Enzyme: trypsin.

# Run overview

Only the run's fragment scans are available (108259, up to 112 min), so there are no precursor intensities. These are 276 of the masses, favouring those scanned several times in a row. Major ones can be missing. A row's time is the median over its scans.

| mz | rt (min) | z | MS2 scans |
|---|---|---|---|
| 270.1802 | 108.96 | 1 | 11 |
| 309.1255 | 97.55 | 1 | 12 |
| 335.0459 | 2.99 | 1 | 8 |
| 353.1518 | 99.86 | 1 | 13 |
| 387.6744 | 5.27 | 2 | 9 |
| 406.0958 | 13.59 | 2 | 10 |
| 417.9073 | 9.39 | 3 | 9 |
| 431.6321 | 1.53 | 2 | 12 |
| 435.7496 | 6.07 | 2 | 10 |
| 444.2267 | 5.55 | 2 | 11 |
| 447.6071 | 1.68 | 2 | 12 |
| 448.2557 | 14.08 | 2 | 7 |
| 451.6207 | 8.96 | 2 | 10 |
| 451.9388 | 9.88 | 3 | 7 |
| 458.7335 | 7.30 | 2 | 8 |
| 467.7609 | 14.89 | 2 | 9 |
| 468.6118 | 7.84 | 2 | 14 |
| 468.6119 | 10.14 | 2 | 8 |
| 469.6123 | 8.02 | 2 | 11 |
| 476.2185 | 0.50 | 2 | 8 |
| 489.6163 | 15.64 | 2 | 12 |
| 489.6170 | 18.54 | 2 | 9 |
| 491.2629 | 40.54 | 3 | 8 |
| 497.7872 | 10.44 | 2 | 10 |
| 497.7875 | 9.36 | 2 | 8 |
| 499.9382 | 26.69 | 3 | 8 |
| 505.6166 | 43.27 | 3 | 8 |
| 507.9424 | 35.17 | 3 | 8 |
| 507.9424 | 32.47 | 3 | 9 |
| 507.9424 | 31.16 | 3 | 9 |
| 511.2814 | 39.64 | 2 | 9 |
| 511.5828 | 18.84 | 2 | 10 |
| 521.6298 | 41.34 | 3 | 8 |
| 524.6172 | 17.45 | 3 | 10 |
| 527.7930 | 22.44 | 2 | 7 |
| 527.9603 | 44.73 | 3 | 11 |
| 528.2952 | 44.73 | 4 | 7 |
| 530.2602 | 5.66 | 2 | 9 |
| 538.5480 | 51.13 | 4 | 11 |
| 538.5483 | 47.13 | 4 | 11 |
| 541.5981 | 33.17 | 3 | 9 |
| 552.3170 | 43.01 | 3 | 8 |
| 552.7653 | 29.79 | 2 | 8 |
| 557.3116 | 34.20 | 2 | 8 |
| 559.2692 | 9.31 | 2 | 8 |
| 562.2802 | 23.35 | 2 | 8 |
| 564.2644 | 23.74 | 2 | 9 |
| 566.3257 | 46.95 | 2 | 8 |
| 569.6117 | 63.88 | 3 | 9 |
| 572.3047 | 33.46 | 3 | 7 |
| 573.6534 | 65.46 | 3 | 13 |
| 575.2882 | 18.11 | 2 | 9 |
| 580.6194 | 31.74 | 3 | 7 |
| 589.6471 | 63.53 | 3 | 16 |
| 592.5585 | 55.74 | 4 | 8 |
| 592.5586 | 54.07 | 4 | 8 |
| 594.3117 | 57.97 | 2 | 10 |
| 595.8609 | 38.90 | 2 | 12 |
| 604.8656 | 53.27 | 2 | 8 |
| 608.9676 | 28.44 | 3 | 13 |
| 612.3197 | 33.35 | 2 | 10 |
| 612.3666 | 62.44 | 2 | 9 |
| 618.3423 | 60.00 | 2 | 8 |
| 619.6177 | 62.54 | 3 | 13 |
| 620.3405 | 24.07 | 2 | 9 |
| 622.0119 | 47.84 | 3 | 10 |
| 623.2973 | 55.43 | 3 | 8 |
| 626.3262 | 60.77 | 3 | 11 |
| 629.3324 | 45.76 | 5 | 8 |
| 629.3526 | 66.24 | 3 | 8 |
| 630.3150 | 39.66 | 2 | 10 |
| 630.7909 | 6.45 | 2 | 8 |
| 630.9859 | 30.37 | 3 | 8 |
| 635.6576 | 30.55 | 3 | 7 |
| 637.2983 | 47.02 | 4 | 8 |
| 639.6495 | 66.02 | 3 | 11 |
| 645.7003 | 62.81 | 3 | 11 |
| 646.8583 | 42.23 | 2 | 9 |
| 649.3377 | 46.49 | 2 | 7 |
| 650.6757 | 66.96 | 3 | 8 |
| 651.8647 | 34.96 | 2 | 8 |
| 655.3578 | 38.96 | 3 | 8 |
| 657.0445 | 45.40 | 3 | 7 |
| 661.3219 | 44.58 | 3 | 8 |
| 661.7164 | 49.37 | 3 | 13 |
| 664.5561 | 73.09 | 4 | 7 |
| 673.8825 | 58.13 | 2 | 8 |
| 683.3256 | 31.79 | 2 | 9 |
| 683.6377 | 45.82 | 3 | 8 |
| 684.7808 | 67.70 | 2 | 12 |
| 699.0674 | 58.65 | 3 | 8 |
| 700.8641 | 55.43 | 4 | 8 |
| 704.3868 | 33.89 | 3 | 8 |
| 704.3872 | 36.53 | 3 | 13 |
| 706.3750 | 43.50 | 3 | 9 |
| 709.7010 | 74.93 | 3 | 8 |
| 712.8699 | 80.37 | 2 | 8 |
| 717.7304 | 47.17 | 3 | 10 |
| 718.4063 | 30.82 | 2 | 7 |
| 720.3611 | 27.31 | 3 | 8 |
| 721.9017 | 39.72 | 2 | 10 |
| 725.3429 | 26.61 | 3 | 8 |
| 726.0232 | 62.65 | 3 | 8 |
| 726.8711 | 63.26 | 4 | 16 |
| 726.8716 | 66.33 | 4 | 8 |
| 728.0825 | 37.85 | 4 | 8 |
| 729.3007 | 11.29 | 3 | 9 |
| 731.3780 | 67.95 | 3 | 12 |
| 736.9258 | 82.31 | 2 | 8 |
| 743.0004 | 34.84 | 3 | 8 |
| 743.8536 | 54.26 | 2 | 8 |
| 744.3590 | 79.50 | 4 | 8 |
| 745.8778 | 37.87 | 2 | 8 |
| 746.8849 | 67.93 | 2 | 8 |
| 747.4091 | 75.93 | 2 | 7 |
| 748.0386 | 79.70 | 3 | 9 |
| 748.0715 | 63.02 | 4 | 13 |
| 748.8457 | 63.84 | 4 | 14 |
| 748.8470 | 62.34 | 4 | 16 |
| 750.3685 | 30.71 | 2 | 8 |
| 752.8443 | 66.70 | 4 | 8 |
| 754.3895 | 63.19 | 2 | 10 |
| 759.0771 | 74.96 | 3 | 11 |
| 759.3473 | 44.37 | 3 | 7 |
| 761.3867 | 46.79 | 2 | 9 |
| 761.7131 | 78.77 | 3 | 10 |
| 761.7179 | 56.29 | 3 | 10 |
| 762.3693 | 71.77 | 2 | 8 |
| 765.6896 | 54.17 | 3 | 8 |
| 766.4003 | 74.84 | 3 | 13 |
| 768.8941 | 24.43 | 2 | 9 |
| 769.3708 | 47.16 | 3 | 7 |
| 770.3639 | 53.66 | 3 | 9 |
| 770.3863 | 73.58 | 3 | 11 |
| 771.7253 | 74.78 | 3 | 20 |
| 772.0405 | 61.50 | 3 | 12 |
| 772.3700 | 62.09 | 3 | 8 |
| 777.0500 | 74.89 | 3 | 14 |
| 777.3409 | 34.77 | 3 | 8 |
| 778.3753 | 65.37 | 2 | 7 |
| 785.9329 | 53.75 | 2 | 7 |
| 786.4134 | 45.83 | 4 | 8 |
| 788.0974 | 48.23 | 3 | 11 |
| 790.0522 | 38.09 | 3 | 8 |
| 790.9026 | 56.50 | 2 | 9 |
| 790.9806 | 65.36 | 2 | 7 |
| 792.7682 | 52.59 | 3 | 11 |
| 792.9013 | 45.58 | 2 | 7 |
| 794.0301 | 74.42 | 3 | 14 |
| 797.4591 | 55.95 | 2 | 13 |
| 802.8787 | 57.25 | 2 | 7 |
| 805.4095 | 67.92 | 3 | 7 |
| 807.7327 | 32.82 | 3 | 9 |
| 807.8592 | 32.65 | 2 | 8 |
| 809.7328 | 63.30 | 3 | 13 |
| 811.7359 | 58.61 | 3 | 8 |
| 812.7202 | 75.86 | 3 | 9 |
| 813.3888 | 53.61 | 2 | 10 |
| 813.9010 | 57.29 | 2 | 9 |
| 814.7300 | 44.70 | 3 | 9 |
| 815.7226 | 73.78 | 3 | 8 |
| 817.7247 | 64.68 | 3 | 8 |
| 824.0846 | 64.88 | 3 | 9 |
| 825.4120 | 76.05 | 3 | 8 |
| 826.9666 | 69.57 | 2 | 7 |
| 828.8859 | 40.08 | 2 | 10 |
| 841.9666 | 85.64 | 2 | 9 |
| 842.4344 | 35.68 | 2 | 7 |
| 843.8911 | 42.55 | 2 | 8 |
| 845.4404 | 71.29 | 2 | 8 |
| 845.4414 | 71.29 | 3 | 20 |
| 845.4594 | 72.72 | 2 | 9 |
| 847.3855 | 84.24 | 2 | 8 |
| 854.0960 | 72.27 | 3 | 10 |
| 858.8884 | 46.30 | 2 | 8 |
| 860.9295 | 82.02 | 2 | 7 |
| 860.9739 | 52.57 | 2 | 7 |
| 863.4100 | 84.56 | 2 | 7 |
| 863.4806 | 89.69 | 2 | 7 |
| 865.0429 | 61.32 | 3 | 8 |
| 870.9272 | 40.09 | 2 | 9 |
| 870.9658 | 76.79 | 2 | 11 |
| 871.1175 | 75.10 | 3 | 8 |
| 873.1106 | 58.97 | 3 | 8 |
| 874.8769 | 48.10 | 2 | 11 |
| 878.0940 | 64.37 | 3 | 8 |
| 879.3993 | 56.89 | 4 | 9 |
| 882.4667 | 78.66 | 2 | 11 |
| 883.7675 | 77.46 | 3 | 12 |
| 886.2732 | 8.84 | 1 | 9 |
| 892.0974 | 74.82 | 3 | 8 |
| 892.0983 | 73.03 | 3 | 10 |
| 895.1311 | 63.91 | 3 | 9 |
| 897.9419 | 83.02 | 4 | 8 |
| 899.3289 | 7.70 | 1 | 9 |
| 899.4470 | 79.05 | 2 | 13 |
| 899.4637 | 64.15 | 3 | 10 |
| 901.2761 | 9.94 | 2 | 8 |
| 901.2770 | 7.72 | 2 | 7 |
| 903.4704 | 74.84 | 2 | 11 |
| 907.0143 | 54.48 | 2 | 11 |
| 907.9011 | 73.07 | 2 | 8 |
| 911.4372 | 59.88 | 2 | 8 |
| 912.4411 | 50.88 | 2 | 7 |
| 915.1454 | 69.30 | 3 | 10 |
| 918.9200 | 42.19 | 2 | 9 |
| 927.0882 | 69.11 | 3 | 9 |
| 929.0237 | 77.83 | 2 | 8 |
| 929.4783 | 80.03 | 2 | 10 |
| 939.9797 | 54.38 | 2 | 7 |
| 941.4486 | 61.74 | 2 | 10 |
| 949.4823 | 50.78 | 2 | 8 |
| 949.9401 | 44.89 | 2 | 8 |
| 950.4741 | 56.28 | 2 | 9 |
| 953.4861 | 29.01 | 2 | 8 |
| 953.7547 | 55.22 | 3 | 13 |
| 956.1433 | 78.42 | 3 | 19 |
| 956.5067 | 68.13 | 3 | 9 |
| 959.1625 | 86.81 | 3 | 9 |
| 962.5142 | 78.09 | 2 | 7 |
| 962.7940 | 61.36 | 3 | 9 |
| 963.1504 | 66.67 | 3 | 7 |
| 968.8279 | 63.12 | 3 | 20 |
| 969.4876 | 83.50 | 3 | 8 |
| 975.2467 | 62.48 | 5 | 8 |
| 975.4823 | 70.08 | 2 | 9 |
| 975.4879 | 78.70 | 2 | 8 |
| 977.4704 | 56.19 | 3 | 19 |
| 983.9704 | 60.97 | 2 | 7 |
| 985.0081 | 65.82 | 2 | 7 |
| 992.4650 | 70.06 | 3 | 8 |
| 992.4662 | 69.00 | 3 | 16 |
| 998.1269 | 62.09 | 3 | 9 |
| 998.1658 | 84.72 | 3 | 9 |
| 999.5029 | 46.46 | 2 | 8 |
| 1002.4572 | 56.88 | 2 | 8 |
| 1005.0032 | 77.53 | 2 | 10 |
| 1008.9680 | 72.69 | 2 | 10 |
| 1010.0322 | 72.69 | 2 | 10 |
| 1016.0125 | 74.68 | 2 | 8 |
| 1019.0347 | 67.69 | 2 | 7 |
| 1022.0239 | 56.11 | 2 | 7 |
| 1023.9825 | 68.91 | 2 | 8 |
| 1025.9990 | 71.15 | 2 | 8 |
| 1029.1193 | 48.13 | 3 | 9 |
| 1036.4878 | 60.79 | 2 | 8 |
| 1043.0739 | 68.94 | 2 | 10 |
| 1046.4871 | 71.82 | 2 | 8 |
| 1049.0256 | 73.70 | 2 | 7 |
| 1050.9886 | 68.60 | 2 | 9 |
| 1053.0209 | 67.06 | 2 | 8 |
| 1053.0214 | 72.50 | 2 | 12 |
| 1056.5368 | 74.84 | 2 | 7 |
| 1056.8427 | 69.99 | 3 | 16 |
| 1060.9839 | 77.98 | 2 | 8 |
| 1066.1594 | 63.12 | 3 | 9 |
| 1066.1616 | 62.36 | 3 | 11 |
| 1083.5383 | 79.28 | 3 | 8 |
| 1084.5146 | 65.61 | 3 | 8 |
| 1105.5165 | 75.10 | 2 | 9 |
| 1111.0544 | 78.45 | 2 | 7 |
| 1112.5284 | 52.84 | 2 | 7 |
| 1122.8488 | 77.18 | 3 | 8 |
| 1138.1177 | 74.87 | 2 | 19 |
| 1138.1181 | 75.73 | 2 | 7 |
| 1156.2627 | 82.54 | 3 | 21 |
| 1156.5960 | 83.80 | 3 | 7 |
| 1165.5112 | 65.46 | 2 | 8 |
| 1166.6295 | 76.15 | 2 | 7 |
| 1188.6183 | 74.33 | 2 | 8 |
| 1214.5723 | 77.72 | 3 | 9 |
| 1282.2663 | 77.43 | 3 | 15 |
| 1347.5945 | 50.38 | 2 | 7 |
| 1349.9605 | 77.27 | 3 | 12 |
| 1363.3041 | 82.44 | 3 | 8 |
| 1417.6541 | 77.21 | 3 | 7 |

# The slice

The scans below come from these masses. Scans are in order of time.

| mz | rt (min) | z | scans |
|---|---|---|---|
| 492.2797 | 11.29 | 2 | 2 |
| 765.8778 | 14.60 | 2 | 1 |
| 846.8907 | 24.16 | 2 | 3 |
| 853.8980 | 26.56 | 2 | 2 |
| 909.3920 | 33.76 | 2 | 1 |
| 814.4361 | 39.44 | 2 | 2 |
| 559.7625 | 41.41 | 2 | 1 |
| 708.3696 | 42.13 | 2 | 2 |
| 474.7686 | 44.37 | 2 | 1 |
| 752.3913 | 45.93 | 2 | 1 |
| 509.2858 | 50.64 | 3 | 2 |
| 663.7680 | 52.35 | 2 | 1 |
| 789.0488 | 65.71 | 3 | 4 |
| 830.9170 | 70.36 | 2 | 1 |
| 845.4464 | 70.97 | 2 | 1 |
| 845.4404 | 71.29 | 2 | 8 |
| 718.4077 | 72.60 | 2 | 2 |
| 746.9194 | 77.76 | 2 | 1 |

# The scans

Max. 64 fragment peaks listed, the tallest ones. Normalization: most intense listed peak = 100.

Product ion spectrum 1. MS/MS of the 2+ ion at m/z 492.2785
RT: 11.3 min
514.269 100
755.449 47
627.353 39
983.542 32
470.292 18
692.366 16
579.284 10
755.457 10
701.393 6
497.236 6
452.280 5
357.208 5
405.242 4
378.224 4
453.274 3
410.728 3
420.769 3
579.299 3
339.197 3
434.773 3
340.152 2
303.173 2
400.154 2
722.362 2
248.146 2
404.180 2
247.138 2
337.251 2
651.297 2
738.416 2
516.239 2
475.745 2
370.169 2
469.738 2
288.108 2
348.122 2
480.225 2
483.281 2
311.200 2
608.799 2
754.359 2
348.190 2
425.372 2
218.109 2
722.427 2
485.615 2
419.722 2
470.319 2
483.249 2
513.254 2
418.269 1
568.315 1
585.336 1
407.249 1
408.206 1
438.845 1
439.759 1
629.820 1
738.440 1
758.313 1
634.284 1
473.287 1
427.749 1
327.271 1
Assigned peaks: 303.17 -> y(2) +QR, 514.27 -> y(4) +PN, 627.35 -> y(5) +I, 755.45 -> y(6) +K, 378.22 -> y(6)²⁺, 434.77 -> y(7)²⁺ +I, 357.21 -> b(3) +DIK, 470.29 -> b(4) +I, 497.24 -> y(4)-NH3, 738.42 -> y(6)-NH3, 339.20 -> b(3)-H2O, 452.28 -> b(4)-H2O, 453.27 -> b(4)-NH3, 483.28 -> precursor-H2O²⁺
Call: DIKIPNQR - likely or DLKIPNQR - long shot
These differ only by I and L, which have the same mass.

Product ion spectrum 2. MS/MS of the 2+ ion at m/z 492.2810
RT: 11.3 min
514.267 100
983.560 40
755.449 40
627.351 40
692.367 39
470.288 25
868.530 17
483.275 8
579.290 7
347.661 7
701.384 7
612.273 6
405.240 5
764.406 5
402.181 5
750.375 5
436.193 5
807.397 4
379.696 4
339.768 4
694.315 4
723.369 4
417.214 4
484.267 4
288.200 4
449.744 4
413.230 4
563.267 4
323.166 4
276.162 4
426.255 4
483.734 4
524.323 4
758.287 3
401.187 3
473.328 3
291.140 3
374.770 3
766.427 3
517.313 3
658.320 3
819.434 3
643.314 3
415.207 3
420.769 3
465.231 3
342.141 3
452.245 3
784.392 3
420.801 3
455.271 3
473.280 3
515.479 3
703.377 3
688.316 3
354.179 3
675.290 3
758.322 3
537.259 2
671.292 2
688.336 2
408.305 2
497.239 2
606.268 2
Assigned peaks: 417.21 -> y(3) +NQR, 514.27 -> y(4) +P, 627.35 -> y(5) +I, 755.45 -> y(6) +K, 868.53 -> y(7) +I, 470.29 -> b(4), 497.24 -> y(4)-NH3, 426.26 -> y(7)-NH3²⁺, 483.28 -> precursor-H2O²⁺
Call: DIKIPNQR - likely or DLKIPNQR - long shot
These differ only by I and L, which have the same mass.

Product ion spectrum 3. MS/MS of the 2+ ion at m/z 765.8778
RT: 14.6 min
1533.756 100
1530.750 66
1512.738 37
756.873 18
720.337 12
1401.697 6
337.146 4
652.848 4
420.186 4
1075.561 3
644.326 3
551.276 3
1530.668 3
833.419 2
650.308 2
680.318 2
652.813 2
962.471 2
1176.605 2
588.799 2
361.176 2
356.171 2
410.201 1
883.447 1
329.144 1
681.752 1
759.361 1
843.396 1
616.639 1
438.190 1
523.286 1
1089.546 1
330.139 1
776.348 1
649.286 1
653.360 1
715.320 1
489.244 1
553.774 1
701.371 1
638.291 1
Assigned peaks: 720.34 -> y(6), 833.42 -> y(7) +L, 962.47 -> y(8) +E, 1075.56 -> y(9) +I, 1176.61 -> y(10) +T, 588.80 -> y(10)²⁺, 652.85 -> y(11)²⁺ +Q, 1401.70 -> y(12) +P, 701.37 -> y(12)²⁺, 644.33 -> y(11)-NH3²⁺, 337.15 -> b(3)-H2O, 438.19 -> b(4)-H2O, 551.28 -> b(5)-H2O, 680.32 -> b(6)-H2O, 756.87 -> precursor-H2O²⁺, 1530.75 -> precursor
Call: EPQTIELAGEC(+57.02)RK - near certain

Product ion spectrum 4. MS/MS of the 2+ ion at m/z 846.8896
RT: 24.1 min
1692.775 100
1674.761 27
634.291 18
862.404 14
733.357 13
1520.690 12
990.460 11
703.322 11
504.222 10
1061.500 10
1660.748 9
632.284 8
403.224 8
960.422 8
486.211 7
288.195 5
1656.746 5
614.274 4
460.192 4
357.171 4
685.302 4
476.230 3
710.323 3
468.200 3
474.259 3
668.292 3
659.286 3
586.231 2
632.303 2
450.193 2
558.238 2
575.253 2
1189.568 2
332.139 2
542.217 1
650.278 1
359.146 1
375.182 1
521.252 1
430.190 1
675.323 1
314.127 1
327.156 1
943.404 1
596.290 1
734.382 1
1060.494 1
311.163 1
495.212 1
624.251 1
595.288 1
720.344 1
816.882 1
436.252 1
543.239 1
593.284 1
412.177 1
Assigned peaks: 288.20 -> y(2) +IR, 403.22 -> y(3) +D, 474.26 -> y(4) +A, 634.29 -> y(5) +C(+57.02), 733.36 -> y(6) +V, 862.40 -> y(7) +E, 990.46 -> y(8) +Q, 1061.50 -> y(9) +A, 1189.57 -> y(10) +Q, 595.29 -> y(10)²⁺, 710.32 -> y(12)²⁺ +TE, 1520.69 -> y(13) +T, 375.18 -> b(4), 504.22 -> b(5) +E, 632.28 -> b(6) +Q, 703.32 -> b(7) +A, 960.42 -> b(9) +QE, 357.17 -> b(4)-H2O, 486.21 -> b(5)-H2O, 614.27 -> b(6)-H2O, 685.30 -> b(7)-H2O, 943.40 -> b(9)-NH3, 476.23 -> a(5), 675.32 -> a(7), 1692.78 -> precursor, 430.19 -> TEQA internal
Call: TATTEQAQEVC(+57.02)ADIR - near certain

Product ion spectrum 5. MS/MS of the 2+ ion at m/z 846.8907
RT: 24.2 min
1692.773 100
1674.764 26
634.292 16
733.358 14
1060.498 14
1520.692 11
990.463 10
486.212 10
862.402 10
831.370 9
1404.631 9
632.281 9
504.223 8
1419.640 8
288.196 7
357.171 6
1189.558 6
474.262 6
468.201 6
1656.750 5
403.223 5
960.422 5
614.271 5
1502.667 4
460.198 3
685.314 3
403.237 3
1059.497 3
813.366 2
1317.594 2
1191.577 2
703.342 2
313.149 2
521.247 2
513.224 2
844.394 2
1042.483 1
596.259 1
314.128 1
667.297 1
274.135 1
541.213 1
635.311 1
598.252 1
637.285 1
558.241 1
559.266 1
The same precursor as scan 4 and at about the same time. The peaks in common include scan 4's y(2), y(4), y(5), y(6), y(7), y(8), y(10) and y(13).
Assigned peaks: 288.20 -> y(2) +IR, 403.24 -> y(3) +D, 474.26 -> y(4) +A, 634.29 -> y(5) +C(+57.02), 733.36 -> y(6) +V, 862.40 -> y(7) +E, 990.46 -> y(8) +Q, 1189.56 -> y(10) +QA, 1419.64 -> y(12) +TE, 1520.69 -> y(13) +T, 274.14 -> b(3) +TAT, 504.22 -> b(5) +TE, 632.28 -> b(6) +Q, 831.37 -> b(8) +AQ, 960.42 -> b(9) +E, 1059.50 -> b(10) +V, 844.39 -> y(7)-H2O, 1502.67 -> y(13)-H2O, 357.17 -> b(4)-H2O, 486.21 -> b(5)-H2O, 614.27 -> b(6)-H2O, 685.31 -> b(7)-H2O, 813.37 -> b(8)-H2O, 1042.48 -> b(10)-NH3, 1692.77 -> precursor, 460.20 -> TTEQ internal
Call: TATTEQAQEVC(+57.02)ADIR - near certain

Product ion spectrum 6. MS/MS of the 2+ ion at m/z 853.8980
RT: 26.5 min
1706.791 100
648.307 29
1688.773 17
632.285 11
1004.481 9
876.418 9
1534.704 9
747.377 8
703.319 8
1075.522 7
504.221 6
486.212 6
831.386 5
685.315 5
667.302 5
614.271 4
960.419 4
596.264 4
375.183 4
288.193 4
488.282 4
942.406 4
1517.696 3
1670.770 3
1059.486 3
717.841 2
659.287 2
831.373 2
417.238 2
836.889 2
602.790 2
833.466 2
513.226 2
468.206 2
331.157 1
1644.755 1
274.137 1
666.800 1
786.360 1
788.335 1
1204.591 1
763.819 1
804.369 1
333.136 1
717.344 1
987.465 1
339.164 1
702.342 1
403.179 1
Assigned peaks: none
Call: unknown

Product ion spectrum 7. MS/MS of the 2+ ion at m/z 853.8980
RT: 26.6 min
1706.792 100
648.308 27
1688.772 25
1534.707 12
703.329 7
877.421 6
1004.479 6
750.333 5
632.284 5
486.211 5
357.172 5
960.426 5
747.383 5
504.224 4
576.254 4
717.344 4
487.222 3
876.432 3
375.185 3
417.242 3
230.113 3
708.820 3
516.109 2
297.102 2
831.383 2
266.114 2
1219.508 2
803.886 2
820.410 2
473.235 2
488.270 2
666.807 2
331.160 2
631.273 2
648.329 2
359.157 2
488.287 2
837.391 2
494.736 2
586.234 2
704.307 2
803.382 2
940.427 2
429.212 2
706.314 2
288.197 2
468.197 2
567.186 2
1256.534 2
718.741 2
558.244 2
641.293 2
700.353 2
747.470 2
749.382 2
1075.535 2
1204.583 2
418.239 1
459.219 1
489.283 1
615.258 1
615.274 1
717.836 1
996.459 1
Assigned peaks: none
Call: unidentified

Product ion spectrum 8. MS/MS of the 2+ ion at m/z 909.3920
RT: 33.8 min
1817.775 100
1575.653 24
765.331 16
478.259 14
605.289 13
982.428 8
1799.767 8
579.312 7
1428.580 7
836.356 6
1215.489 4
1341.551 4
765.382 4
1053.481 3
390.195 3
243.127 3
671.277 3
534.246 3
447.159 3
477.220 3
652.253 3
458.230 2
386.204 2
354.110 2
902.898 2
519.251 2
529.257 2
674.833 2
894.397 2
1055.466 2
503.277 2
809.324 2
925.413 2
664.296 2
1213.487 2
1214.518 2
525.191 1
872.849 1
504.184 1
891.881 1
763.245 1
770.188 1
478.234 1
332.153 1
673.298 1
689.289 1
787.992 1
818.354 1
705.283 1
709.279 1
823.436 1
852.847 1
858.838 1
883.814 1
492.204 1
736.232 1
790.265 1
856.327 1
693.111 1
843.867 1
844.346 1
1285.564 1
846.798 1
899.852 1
Assigned peaks: 478.26 -> y(4), 579.31 -> y(5) +T, 765.38 -> y(7) +GE, 925.41 -> y(8) +C(+57.02), 982.43 -> y(9) +G, 1053.48 -> y(10) +A, 1213.49 -> y(11) +C(+57.02), 1341.55 -> y(13) +GA, 671.28 -> y(13)²⁺, 1428.58 -> y(14) +S, 1575.65 -> y(15) +F, 852.85 -> y(16)²⁺ +E, 390.20 -> b(3) +LEF, 534.25 -> b(5) +SG, 605.29 -> b(6) +A, 765.33 -> b(7) +C(+57.02), 836.36 -> b(8) +A, 844.35 -> y(16)-NH3²⁺, 818.35 -> b(8)-H2O, 1817.78 -> precursor
Call: LEFSGAC(+57.02)AGC(+57.02)GETPYAK - near certain

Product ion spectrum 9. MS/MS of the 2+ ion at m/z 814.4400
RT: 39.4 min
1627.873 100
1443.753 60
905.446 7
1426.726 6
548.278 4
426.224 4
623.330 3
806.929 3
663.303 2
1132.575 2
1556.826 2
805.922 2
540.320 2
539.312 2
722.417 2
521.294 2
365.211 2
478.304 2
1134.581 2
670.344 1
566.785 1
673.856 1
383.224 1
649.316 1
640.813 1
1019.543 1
Assigned peaks: 548.28 -> y(4), 663.30 -> y(5) +D, 905.45 -> y(8) +GGK, 1132.58 -> y(10) +NI, 566.79 -> y(10)²⁺, 623.33 -> y(11)²⁺ +I, 673.86 -> y(12)²⁺ +T, 1443.75 -> y(13) +P, 1556.83 -> y(14) +L, 383.22 -> b(4), 1426.73 -> y(13)-NH3, 365.21 -> b(4)-H2O, 478.30 -> b(5)-H2O, 805.92 -> precursor-NH3²⁺, 1627.87 -> precursor, 539.31 -> PTINI internal
Call: ALPTINIGGKDC(+57.02)QLK - near certain

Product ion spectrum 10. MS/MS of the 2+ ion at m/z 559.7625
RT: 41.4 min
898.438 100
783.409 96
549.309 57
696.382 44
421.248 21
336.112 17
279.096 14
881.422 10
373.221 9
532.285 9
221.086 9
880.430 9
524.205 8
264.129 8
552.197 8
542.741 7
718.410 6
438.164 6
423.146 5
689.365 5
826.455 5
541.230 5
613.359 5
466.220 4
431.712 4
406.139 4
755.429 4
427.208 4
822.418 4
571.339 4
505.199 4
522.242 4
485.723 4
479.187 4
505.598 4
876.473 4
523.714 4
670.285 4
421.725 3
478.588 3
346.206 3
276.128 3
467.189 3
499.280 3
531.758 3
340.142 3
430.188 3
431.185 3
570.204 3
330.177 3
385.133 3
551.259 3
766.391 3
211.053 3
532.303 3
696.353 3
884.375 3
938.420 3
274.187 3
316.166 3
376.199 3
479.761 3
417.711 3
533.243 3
Assigned peaks: 274.19 -> y(2) +VR, 421.25 -> y(3) +F, 549.31 -> y(4) +Q, 696.38 -> y(5) +F, 783.41 -> y(6) +S, 898.44 -> y(7) +D, 336.11 -> b(3) +GYD, 423.15 -> b(4) +S, 570.20 -> b(5) +F, 532.29 -> y(4)-NH3, 766.39 -> y(6)-NH3, 880.43 -> y(7)-H2O, 881.42 -> y(7)-NH3, 522.24 -> y(8)-H2O²⁺, 552.20 -> b(5)-H2O, 551.26 -> precursor-NH3²⁺, 279.10 -> YD internal
Call: GYDSFQFVR - near certain

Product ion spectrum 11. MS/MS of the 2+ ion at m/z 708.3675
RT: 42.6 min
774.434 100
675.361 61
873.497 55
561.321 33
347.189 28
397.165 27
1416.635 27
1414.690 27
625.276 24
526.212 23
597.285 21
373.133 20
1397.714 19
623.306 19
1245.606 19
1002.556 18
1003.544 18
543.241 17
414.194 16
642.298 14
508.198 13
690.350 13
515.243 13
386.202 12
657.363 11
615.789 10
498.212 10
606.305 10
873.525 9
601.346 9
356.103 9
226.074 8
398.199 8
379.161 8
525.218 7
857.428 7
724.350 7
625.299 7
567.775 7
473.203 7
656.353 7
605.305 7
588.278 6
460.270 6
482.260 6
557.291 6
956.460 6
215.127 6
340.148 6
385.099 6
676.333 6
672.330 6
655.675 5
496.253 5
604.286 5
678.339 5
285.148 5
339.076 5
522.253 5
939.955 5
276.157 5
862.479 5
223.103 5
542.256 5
Assigned peaks: 276.16 -> y(2) +EK, 347.19 -> y(3) +A, 460.27 -> y(4) +L, 561.32 -> y(5) +T, 675.36 -> y(6) +N, 774.43 -> y(7) +V, 873.50 -> y(8) +V, 1002.56 -> y(9) +E, 1245.61 -> y(11) +NE, 623.31 -> y(11)²⁺, 285.15 -> b(3) +GLN, 414.19 -> b(4) +E, 543.24 -> b(5) +E, 642.30 -> b(6) +V, 956.46 -> b(9) +VNT, 657.36 -> y(6)-H2O, 557.29 -> y(10)-H2O²⁺, 397.17 -> b(4)-NH3, 525.22 -> b(5)-H2O, 526.21 -> b(5)-NH3, 625.28 -> b(6)-NH3, 724.35 -> b(7)-NH3, 386.20 -> a(4), 515.24 -> a(5), 373.13 -> NEE internal
Call: GLNEEVVNTLAEK - near certain

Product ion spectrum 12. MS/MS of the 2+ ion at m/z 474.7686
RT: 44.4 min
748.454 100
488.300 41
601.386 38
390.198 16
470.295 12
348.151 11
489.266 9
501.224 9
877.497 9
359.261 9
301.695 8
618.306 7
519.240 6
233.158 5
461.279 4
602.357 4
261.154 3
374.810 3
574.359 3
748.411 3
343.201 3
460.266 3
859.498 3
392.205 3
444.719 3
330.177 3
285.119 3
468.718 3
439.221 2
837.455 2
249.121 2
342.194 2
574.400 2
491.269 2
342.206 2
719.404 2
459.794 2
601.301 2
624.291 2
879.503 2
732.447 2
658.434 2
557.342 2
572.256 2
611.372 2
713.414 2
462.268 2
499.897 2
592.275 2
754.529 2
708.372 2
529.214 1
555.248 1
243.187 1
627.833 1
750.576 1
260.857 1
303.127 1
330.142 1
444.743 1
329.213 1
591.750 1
Assigned peaks: 359.26 -> y(3) +VLK, 488.30 -> y(4) +E, 601.39 -> y(5) +I, 748.45 -> y(6) +F, 877.50 -> y(7) +E, 348.15 -> b(3) +AEF, 470.30 -> y(4)-H2O, 330.14 -> b(3)-H2O, 390.20 -> EFI internal, 489.27 -> FIEV internal, 519.24 -> EFIE internal
Call: AEFIEVLK - near certain

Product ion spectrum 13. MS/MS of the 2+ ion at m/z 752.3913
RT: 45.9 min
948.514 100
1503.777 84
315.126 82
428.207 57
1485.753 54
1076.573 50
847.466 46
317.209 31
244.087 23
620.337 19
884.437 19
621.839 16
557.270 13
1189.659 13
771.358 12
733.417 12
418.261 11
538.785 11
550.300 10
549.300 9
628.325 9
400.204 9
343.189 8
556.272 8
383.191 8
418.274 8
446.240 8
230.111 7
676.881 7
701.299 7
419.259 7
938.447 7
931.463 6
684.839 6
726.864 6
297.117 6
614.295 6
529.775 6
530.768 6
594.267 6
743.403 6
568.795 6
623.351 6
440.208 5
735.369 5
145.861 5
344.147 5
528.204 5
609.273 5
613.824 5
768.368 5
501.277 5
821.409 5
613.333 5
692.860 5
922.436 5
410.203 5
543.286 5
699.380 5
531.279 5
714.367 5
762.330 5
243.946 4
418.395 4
Assigned peaks: 418.26 -> y(4), 549.30 -> y(5) +M, 620.34 -> y(6) +A, 733.42 -> y(7) +L, 847.47 -> y(8) +N, 948.51 -> y(9) +T, 1076.57 -> y(10) +Q, 538.79 -> y(10)²⁺, 1189.66 -> y(11) +L, 244.09 -> b(2) +NE, 315.13 -> b(3) +A, 428.21 -> b(4) +L, 556.27 -> b(5) +Q, 771.36 -> b(7) +TN, 884.44 -> b(8) +L, 529.78 -> y(10)-H2O²⁺, 621.84 -> y(12)-H2O²⁺, 297.12 -> b(3)-H2O, 410.20 -> b(4)-H2O, 938.45 -> b(9)-NH3, 1503.78 -> precursor, 230.11 -> QT internal
Call: NEALQTNLAMTGLK - near certain

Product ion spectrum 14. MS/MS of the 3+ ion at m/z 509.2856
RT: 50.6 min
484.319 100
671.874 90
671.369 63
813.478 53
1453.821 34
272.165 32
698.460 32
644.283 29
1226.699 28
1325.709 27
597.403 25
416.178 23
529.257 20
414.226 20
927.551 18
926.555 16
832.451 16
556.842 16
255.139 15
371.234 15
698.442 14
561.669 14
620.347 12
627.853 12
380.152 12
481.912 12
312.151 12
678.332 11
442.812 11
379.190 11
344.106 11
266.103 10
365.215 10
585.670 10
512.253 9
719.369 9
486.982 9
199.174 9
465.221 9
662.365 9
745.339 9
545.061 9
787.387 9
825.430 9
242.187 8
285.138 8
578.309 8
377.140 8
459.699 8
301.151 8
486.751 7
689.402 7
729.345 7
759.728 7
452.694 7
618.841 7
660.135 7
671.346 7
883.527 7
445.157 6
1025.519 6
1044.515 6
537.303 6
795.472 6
Assigned peaks: 371.23 -> y(3) +VPR, 484.32 -> y(4) +L, 597.40 -> y(5) +I, 698.46 -> y(6) +T, 813.48 -> y(7) +D, 926.56 -> y(8) +L, 1226.70 -> y(11) +DGK, 671.37 -> y(12)²⁺ +D, 465.22 -> b(9)²⁺, 578.31 -> b(11)²⁺ +IL, 627.85 -> b(12)²⁺ +V, 255.14 -> y(2)-NH3, 795.47 -> y(7)-H2O, 662.37 -> y(12)-H2O²⁺, 1025.52 -> b(10)-NH3, 618.84 -> b(12)-H2O²⁺, 272.17 -> a(3), 671.87 -> y(12)²⁺ isotope, 927.55 -> y(8) isotope
Call: AIDDGKLDTILVPR - near certain

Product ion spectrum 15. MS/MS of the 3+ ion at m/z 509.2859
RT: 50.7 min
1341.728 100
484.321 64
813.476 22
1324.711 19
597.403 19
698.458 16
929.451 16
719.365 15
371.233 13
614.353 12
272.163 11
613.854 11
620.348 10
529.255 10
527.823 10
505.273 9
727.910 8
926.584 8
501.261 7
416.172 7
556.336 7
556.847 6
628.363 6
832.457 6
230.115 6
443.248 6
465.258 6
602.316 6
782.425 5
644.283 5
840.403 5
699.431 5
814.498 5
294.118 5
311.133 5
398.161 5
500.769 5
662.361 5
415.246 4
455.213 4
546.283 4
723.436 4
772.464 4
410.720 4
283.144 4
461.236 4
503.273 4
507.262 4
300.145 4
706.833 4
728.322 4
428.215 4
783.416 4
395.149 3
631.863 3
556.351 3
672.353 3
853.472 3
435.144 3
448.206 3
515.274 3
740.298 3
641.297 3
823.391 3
The same precursor as scan 14 and at about the same time. The peaks in common include that scan's y(4), y(5) and y(7).
Assigned peaks: 484.32 -> y(4), 597.40 -> y(5) +I, 813.48 -> y(7) +DT, 556.34 -> y(10)²⁺ +GKL, 613.85 -> y(11)²⁺ +D, 1341.73 -> y(12) +D, 727.91 -> y(13)²⁺ +I, 929.45 -> b(9), 1324.71 -> y(12)-NH3, 662.36 -> y(12)-H2O²⁺, 416.17 -> DDGK internal, 443.25 -> LDTI internal, 614.35 -> y(11)²⁺ isotope
Call: AIDDGKLDTILVPR - near certain

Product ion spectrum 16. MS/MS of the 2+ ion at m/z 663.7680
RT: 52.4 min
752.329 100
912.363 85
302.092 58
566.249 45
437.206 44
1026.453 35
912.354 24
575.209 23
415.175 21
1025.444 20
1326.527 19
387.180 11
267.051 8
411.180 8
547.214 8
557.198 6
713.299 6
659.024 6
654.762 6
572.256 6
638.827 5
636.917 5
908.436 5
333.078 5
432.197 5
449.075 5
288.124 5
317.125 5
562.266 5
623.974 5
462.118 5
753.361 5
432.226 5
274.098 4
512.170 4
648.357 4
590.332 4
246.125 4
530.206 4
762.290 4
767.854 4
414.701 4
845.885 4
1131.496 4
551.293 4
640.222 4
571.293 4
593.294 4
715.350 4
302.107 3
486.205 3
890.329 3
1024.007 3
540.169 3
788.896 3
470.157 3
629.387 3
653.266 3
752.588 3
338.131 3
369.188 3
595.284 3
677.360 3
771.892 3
Assigned peaks: 437.21 -> y(3) +FDR, 566.25 -> y(4) +E, 752.33 -> y(5) +W, 912.36 -> y(6) +C(+57.02), 1025.44 -> y(7) +L, 302.09 -> b(3) +DGE, 415.18 -> b(4) +L, 575.21 -> b(5) +C(+57.02), 890.33 -> b(7) +WE, 557.20 -> b(5)-H2O, 274.10 -> a(3), 547.21 -> a(5), 654.76 -> precursor-H2O²⁺, 1326.53 -> precursor
Call: DGELC(+57.02)WEFDR - near certain

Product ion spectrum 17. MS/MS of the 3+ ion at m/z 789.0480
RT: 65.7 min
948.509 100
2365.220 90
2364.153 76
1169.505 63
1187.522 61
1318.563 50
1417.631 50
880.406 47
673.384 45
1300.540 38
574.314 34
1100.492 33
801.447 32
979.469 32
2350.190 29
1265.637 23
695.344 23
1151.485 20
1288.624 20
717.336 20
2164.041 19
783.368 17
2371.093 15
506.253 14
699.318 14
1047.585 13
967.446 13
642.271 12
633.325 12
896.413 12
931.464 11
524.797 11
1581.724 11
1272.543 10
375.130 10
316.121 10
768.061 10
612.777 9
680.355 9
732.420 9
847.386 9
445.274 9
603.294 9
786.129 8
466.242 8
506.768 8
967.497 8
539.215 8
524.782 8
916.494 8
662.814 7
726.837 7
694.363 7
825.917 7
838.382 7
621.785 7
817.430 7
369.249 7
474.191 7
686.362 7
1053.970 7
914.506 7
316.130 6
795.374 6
Assigned peaks: 445.27 -> y(4), 574.31 -> y(5) +E, 673.38 -> y(6) +V, 801.45 -> y(7) +Q, 948.51 -> y(8) +F, 1047.59 -> y(9) +V, 1265.64 -> y(11) +SM, 633.33 -> y(11)²⁺, 1100.49 -> b(10), 1187.52 -> b(11) +S, 1318.56 -> b(12) +M, 1417.63 -> b(13) +V, 896.41 -> b(16)²⁺ +FQV, 466.24 -> y(8)-NH3²⁺, 967.45 -> b(9)-H2O, 1169.51 -> b(11)-H2O, 1300.54 -> b(12)-H2O, 783.37 -> precursor-NH3³⁺
Call: EAIDTRNNADSMVFQVENALK - very likely

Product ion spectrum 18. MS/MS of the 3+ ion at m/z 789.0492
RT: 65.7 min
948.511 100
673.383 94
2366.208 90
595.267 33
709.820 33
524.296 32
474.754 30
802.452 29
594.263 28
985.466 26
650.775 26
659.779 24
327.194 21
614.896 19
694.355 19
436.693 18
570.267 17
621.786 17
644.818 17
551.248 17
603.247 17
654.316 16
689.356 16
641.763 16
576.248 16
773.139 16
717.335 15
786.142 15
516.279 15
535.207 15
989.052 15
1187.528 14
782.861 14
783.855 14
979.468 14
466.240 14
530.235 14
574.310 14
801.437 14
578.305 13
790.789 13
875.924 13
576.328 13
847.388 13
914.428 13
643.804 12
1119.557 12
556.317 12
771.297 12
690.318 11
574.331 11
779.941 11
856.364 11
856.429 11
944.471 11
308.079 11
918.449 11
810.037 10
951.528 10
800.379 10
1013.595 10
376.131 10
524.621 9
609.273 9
The same precursor as scan 17 and at about the same time. Recurring here: scan 17's b(11), y(5), y(6), y(7) and y(8).
Assigned peaks: 574.31 -> y(5), 673.38 -> y(6) +V, 801.44 -> y(7) +Q, 948.51 -> y(8) +F, 474.75 -> y(8)²⁺, 524.30 -> y(9)²⁺ +V, 918.45 -> y(16)²⁺, 530.24 -> b(5), 800.38 -> b(7) +RN, 914.43 -> b(8) +N, 985.47 -> b(9) +A, 1187.53 -> b(11) +DS, 594.26 -> b(11)²⁺, 659.78 -> b(12)²⁺ +M, 782.86 -> b(14)²⁺ +VF, 556.32 -> y(5)-H2O, 466.24 -> y(8)-NH3²⁺, 650.78 -> b(12)-H2O²⁺
Call: EAIDTRNNADSMVFQVENALK - near certain

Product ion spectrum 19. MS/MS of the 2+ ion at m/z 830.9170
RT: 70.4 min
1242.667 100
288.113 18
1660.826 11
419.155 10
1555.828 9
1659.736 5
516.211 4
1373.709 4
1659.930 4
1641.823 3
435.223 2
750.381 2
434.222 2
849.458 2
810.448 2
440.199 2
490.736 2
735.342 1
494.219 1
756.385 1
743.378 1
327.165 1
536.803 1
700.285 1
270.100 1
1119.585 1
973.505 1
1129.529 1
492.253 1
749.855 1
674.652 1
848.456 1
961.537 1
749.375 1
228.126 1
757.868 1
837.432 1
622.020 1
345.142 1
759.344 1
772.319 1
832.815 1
Assigned peaks: 434.22 -> y(4), 749.38 -> y(7) +AMI, 848.46 -> y(8) +V, 961.54 -> y(9) +I, 1242.67 -> y(12) +PPS, 1373.71 -> y(13) +M, 288.11 -> b(3) +SAE, 419.16 -> b(4) +M, 516.21 -> b(5) +P, 700.29 -> b(7) +PS, 743.38 -> y(14)-NH3²⁺, 1660.83 -> precursor
Call: SAEMPPSIVAMIATDK - very likely

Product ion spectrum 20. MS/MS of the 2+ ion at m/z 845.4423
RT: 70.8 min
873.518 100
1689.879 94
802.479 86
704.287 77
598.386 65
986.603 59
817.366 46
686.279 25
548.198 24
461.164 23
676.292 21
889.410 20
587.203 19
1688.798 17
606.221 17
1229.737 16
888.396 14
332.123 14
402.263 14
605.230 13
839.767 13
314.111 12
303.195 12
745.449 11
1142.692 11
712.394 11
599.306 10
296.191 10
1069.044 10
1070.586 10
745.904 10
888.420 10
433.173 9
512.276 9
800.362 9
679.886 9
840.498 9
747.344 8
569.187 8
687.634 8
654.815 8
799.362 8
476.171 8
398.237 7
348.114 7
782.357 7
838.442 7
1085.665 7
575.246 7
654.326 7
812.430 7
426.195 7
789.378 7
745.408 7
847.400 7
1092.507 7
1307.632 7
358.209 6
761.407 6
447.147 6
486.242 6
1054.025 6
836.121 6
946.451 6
Assigned peaks: 598.39 -> y(6), 745.45 -> y(7) +F, 802.48 -> y(8) +G, 873.52 -> y(9) +A, 986.60 -> y(10) +L, 1085.67 -> y(11) +V, 1142.69 -> y(12) +G, 1229.74 -> y(13) +S, 679.89 -> y(14)²⁺ +E, 745.41 -> y(15)²⁺ +M, 332.12 -> b(3) +EAM, 461.16 -> b(4) +E, 548.20 -> b(5) +S, 605.23 -> b(6) +G, 704.29 -> b(7) +V, 817.37 -> b(8) +L, 888.42 -> b(9) +A, 1092.51 -> b(11) +GF, 314.11 -> b(3)-H2O, 587.20 -> b(6)-H2O, 686.28 -> b(7)-H2O, 799.36 -> b(8)-H2O, 433.17 -> a(4), 676.29 -> a(7), 789.38 -> a(8), 1689.88 -> precursor, 745.90 -> y(15)²⁺ isotope
Call: EAMESGVLAGFPVVGVK - near certain

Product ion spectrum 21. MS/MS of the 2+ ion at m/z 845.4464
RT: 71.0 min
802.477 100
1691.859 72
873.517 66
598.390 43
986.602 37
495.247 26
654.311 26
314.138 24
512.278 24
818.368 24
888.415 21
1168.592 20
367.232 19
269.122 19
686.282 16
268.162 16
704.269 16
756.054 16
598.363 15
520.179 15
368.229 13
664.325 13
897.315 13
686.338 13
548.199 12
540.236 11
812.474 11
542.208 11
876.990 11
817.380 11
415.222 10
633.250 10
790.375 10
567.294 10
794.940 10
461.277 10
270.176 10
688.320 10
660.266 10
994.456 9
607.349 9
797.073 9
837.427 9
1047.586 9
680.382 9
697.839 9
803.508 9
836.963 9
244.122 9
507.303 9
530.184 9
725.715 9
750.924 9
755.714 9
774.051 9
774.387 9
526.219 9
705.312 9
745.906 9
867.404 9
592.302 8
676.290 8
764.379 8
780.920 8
The same precursor as scan 20 and at about the same time. The peaks in common include scan 20's b(5), b(8), b(9), y(6), y(8), y(9) and y(10).
Assigned peaks: 598.39 -> y(6), 802.48 -> y(8) +GF, 873.52 -> y(9) +A, 986.60 -> y(10) +L, 780.92 -> y(16)²⁺, 548.20 -> b(5), 817.38 -> b(8) +GVL, 888.42 -> b(9) +A, 530.18 -> b(5)-H2O, 686.28 -> b(7)-H2O
Call: EAMESGVLAGFPVVGVK - very likely

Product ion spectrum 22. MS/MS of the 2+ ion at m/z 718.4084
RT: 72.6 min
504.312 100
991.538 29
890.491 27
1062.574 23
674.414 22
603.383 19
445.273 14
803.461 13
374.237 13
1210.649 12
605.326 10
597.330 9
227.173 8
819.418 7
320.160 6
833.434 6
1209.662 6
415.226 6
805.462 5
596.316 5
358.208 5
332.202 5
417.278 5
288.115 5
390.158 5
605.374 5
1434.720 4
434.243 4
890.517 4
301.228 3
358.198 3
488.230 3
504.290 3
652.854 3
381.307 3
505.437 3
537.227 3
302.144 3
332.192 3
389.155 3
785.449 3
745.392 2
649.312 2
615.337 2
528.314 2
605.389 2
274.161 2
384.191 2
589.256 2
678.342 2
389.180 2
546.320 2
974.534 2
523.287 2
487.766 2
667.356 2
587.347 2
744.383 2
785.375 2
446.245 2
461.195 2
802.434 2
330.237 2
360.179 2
Assigned peaks: 504.31 -> y(4), 603.38 -> y(5) +V, 674.41 -> y(6) +A, 803.46 -> y(7) +E, 890.49 -> y(8) +S, 991.54 -> y(9) +T, 1062.57 -> y(10) +A, 1209.66 -> y(11) +F, 605.33 -> y(11)²⁺, 227.17 -> b(2) +IL, 374.24 -> b(3) +F, 445.27 -> b(4) +A, 546.32 -> b(5) +T, 833.43 -> b(8) +SEA, 785.45 -> y(7)-H2O, 487.77 -> y(9)-NH3²⁺, 523.29 -> y(10)-NH3²⁺, 596.32 -> y(11)-H2O²⁺, 652.85 -> y(12)-H2O²⁺, 528.31 -> b(5)-H2O, 615.34 -> b(6)-H2O, 744.38 -> b(7)-H2O, 288.12 -> SEA internal, 320.16 -> FAT internal, 332.19 -> LFA internal, 358.21 -> PFI internal
Call: ILFATSEAVPFIK - near certain

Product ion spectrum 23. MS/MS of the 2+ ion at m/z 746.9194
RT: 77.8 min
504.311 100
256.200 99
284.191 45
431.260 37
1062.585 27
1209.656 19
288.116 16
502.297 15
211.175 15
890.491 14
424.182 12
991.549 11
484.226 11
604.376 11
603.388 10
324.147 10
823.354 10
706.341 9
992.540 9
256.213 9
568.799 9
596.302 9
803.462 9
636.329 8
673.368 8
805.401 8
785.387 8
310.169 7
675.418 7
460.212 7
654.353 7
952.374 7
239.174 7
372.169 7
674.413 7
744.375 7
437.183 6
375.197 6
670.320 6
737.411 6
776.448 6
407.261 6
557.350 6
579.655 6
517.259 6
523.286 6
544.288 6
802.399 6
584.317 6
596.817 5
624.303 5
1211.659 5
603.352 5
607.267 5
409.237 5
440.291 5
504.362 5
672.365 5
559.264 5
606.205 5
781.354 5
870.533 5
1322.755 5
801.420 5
Against scan 22, the neutral mass is about 57.02 Da heavier. The peaks in common include that scan's y(4), y(5), y(6), y(7), y(8), y(9), y(10) and y(11). Shifted by that mass: that scan's b(2) to 284.19, b(3) to 431.26, b(4) to 502.30, b(5) to 603.35.
Assigned peaks: 407.26 -> y(3) +FIK, 504.31 -> y(4) +P, 603.39 -> y(5) +V, 674.41 -> y(6) +A, 803.46 -> y(7) +E, 890.49 -> y(8) +S, 991.55 -> y(9) +T, 1062.59 -> y(10) +A, 1209.66 -> y(11) +F, 1322.76 -> y(12) +L, 284.19 -> b(2) +(+57.02)-IL, 431.26 -> b(3) +F, 502.30 -> b(4) +A, 603.35 -> b(5) +T, 523.29 -> y(10)-NH3²⁺, 596.82 -> y(11)-NH3²⁺, 672.37 -> b(6)-H2O, 801.42 -> b(7)-H2O, 256.20 -> a(2), 288.12 -> SEA internal
Call: (+57.02)-ILFATSEAVPFIK - very likely

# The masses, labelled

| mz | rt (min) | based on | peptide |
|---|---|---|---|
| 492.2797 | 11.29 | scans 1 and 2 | DIKIPNQR (I or L uncertain) |
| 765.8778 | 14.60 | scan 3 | EPQTIELAGEC(+57.02)RK |
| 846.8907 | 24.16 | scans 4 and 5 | TATTEQAQEVC(+57.02)ADIR |
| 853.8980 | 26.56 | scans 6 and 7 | unknown |
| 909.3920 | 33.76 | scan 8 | LEFSGAC(+57.02)AGC(+57.02)GETPYAK |
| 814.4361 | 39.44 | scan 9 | ALPTINIGGKDC(+57.02)QLK |
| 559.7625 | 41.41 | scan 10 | GYDSFQFVR |
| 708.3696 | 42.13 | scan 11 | GLNEEVVNTLAEK |
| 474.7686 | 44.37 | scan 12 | AEFIEVLK |
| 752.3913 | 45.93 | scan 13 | NEALQTNLAMTGLK |
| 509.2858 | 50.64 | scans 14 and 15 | AIDDGKLDTILVPR |
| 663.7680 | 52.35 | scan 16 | DGELC(+57.02)WEFDR |
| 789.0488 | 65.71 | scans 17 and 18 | EAIDTRNNADSMVFQVENALK |
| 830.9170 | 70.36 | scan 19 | SAEMPPSIVAMIATDK |
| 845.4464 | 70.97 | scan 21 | EAMESGVLAGFPVVGVK |
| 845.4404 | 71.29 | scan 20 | EAMESGVLAGFPVVGVK |
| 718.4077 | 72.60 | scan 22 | ILFATSEAVPFIK |
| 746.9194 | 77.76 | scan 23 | (+57.02)-ILFATSEAVPFIK |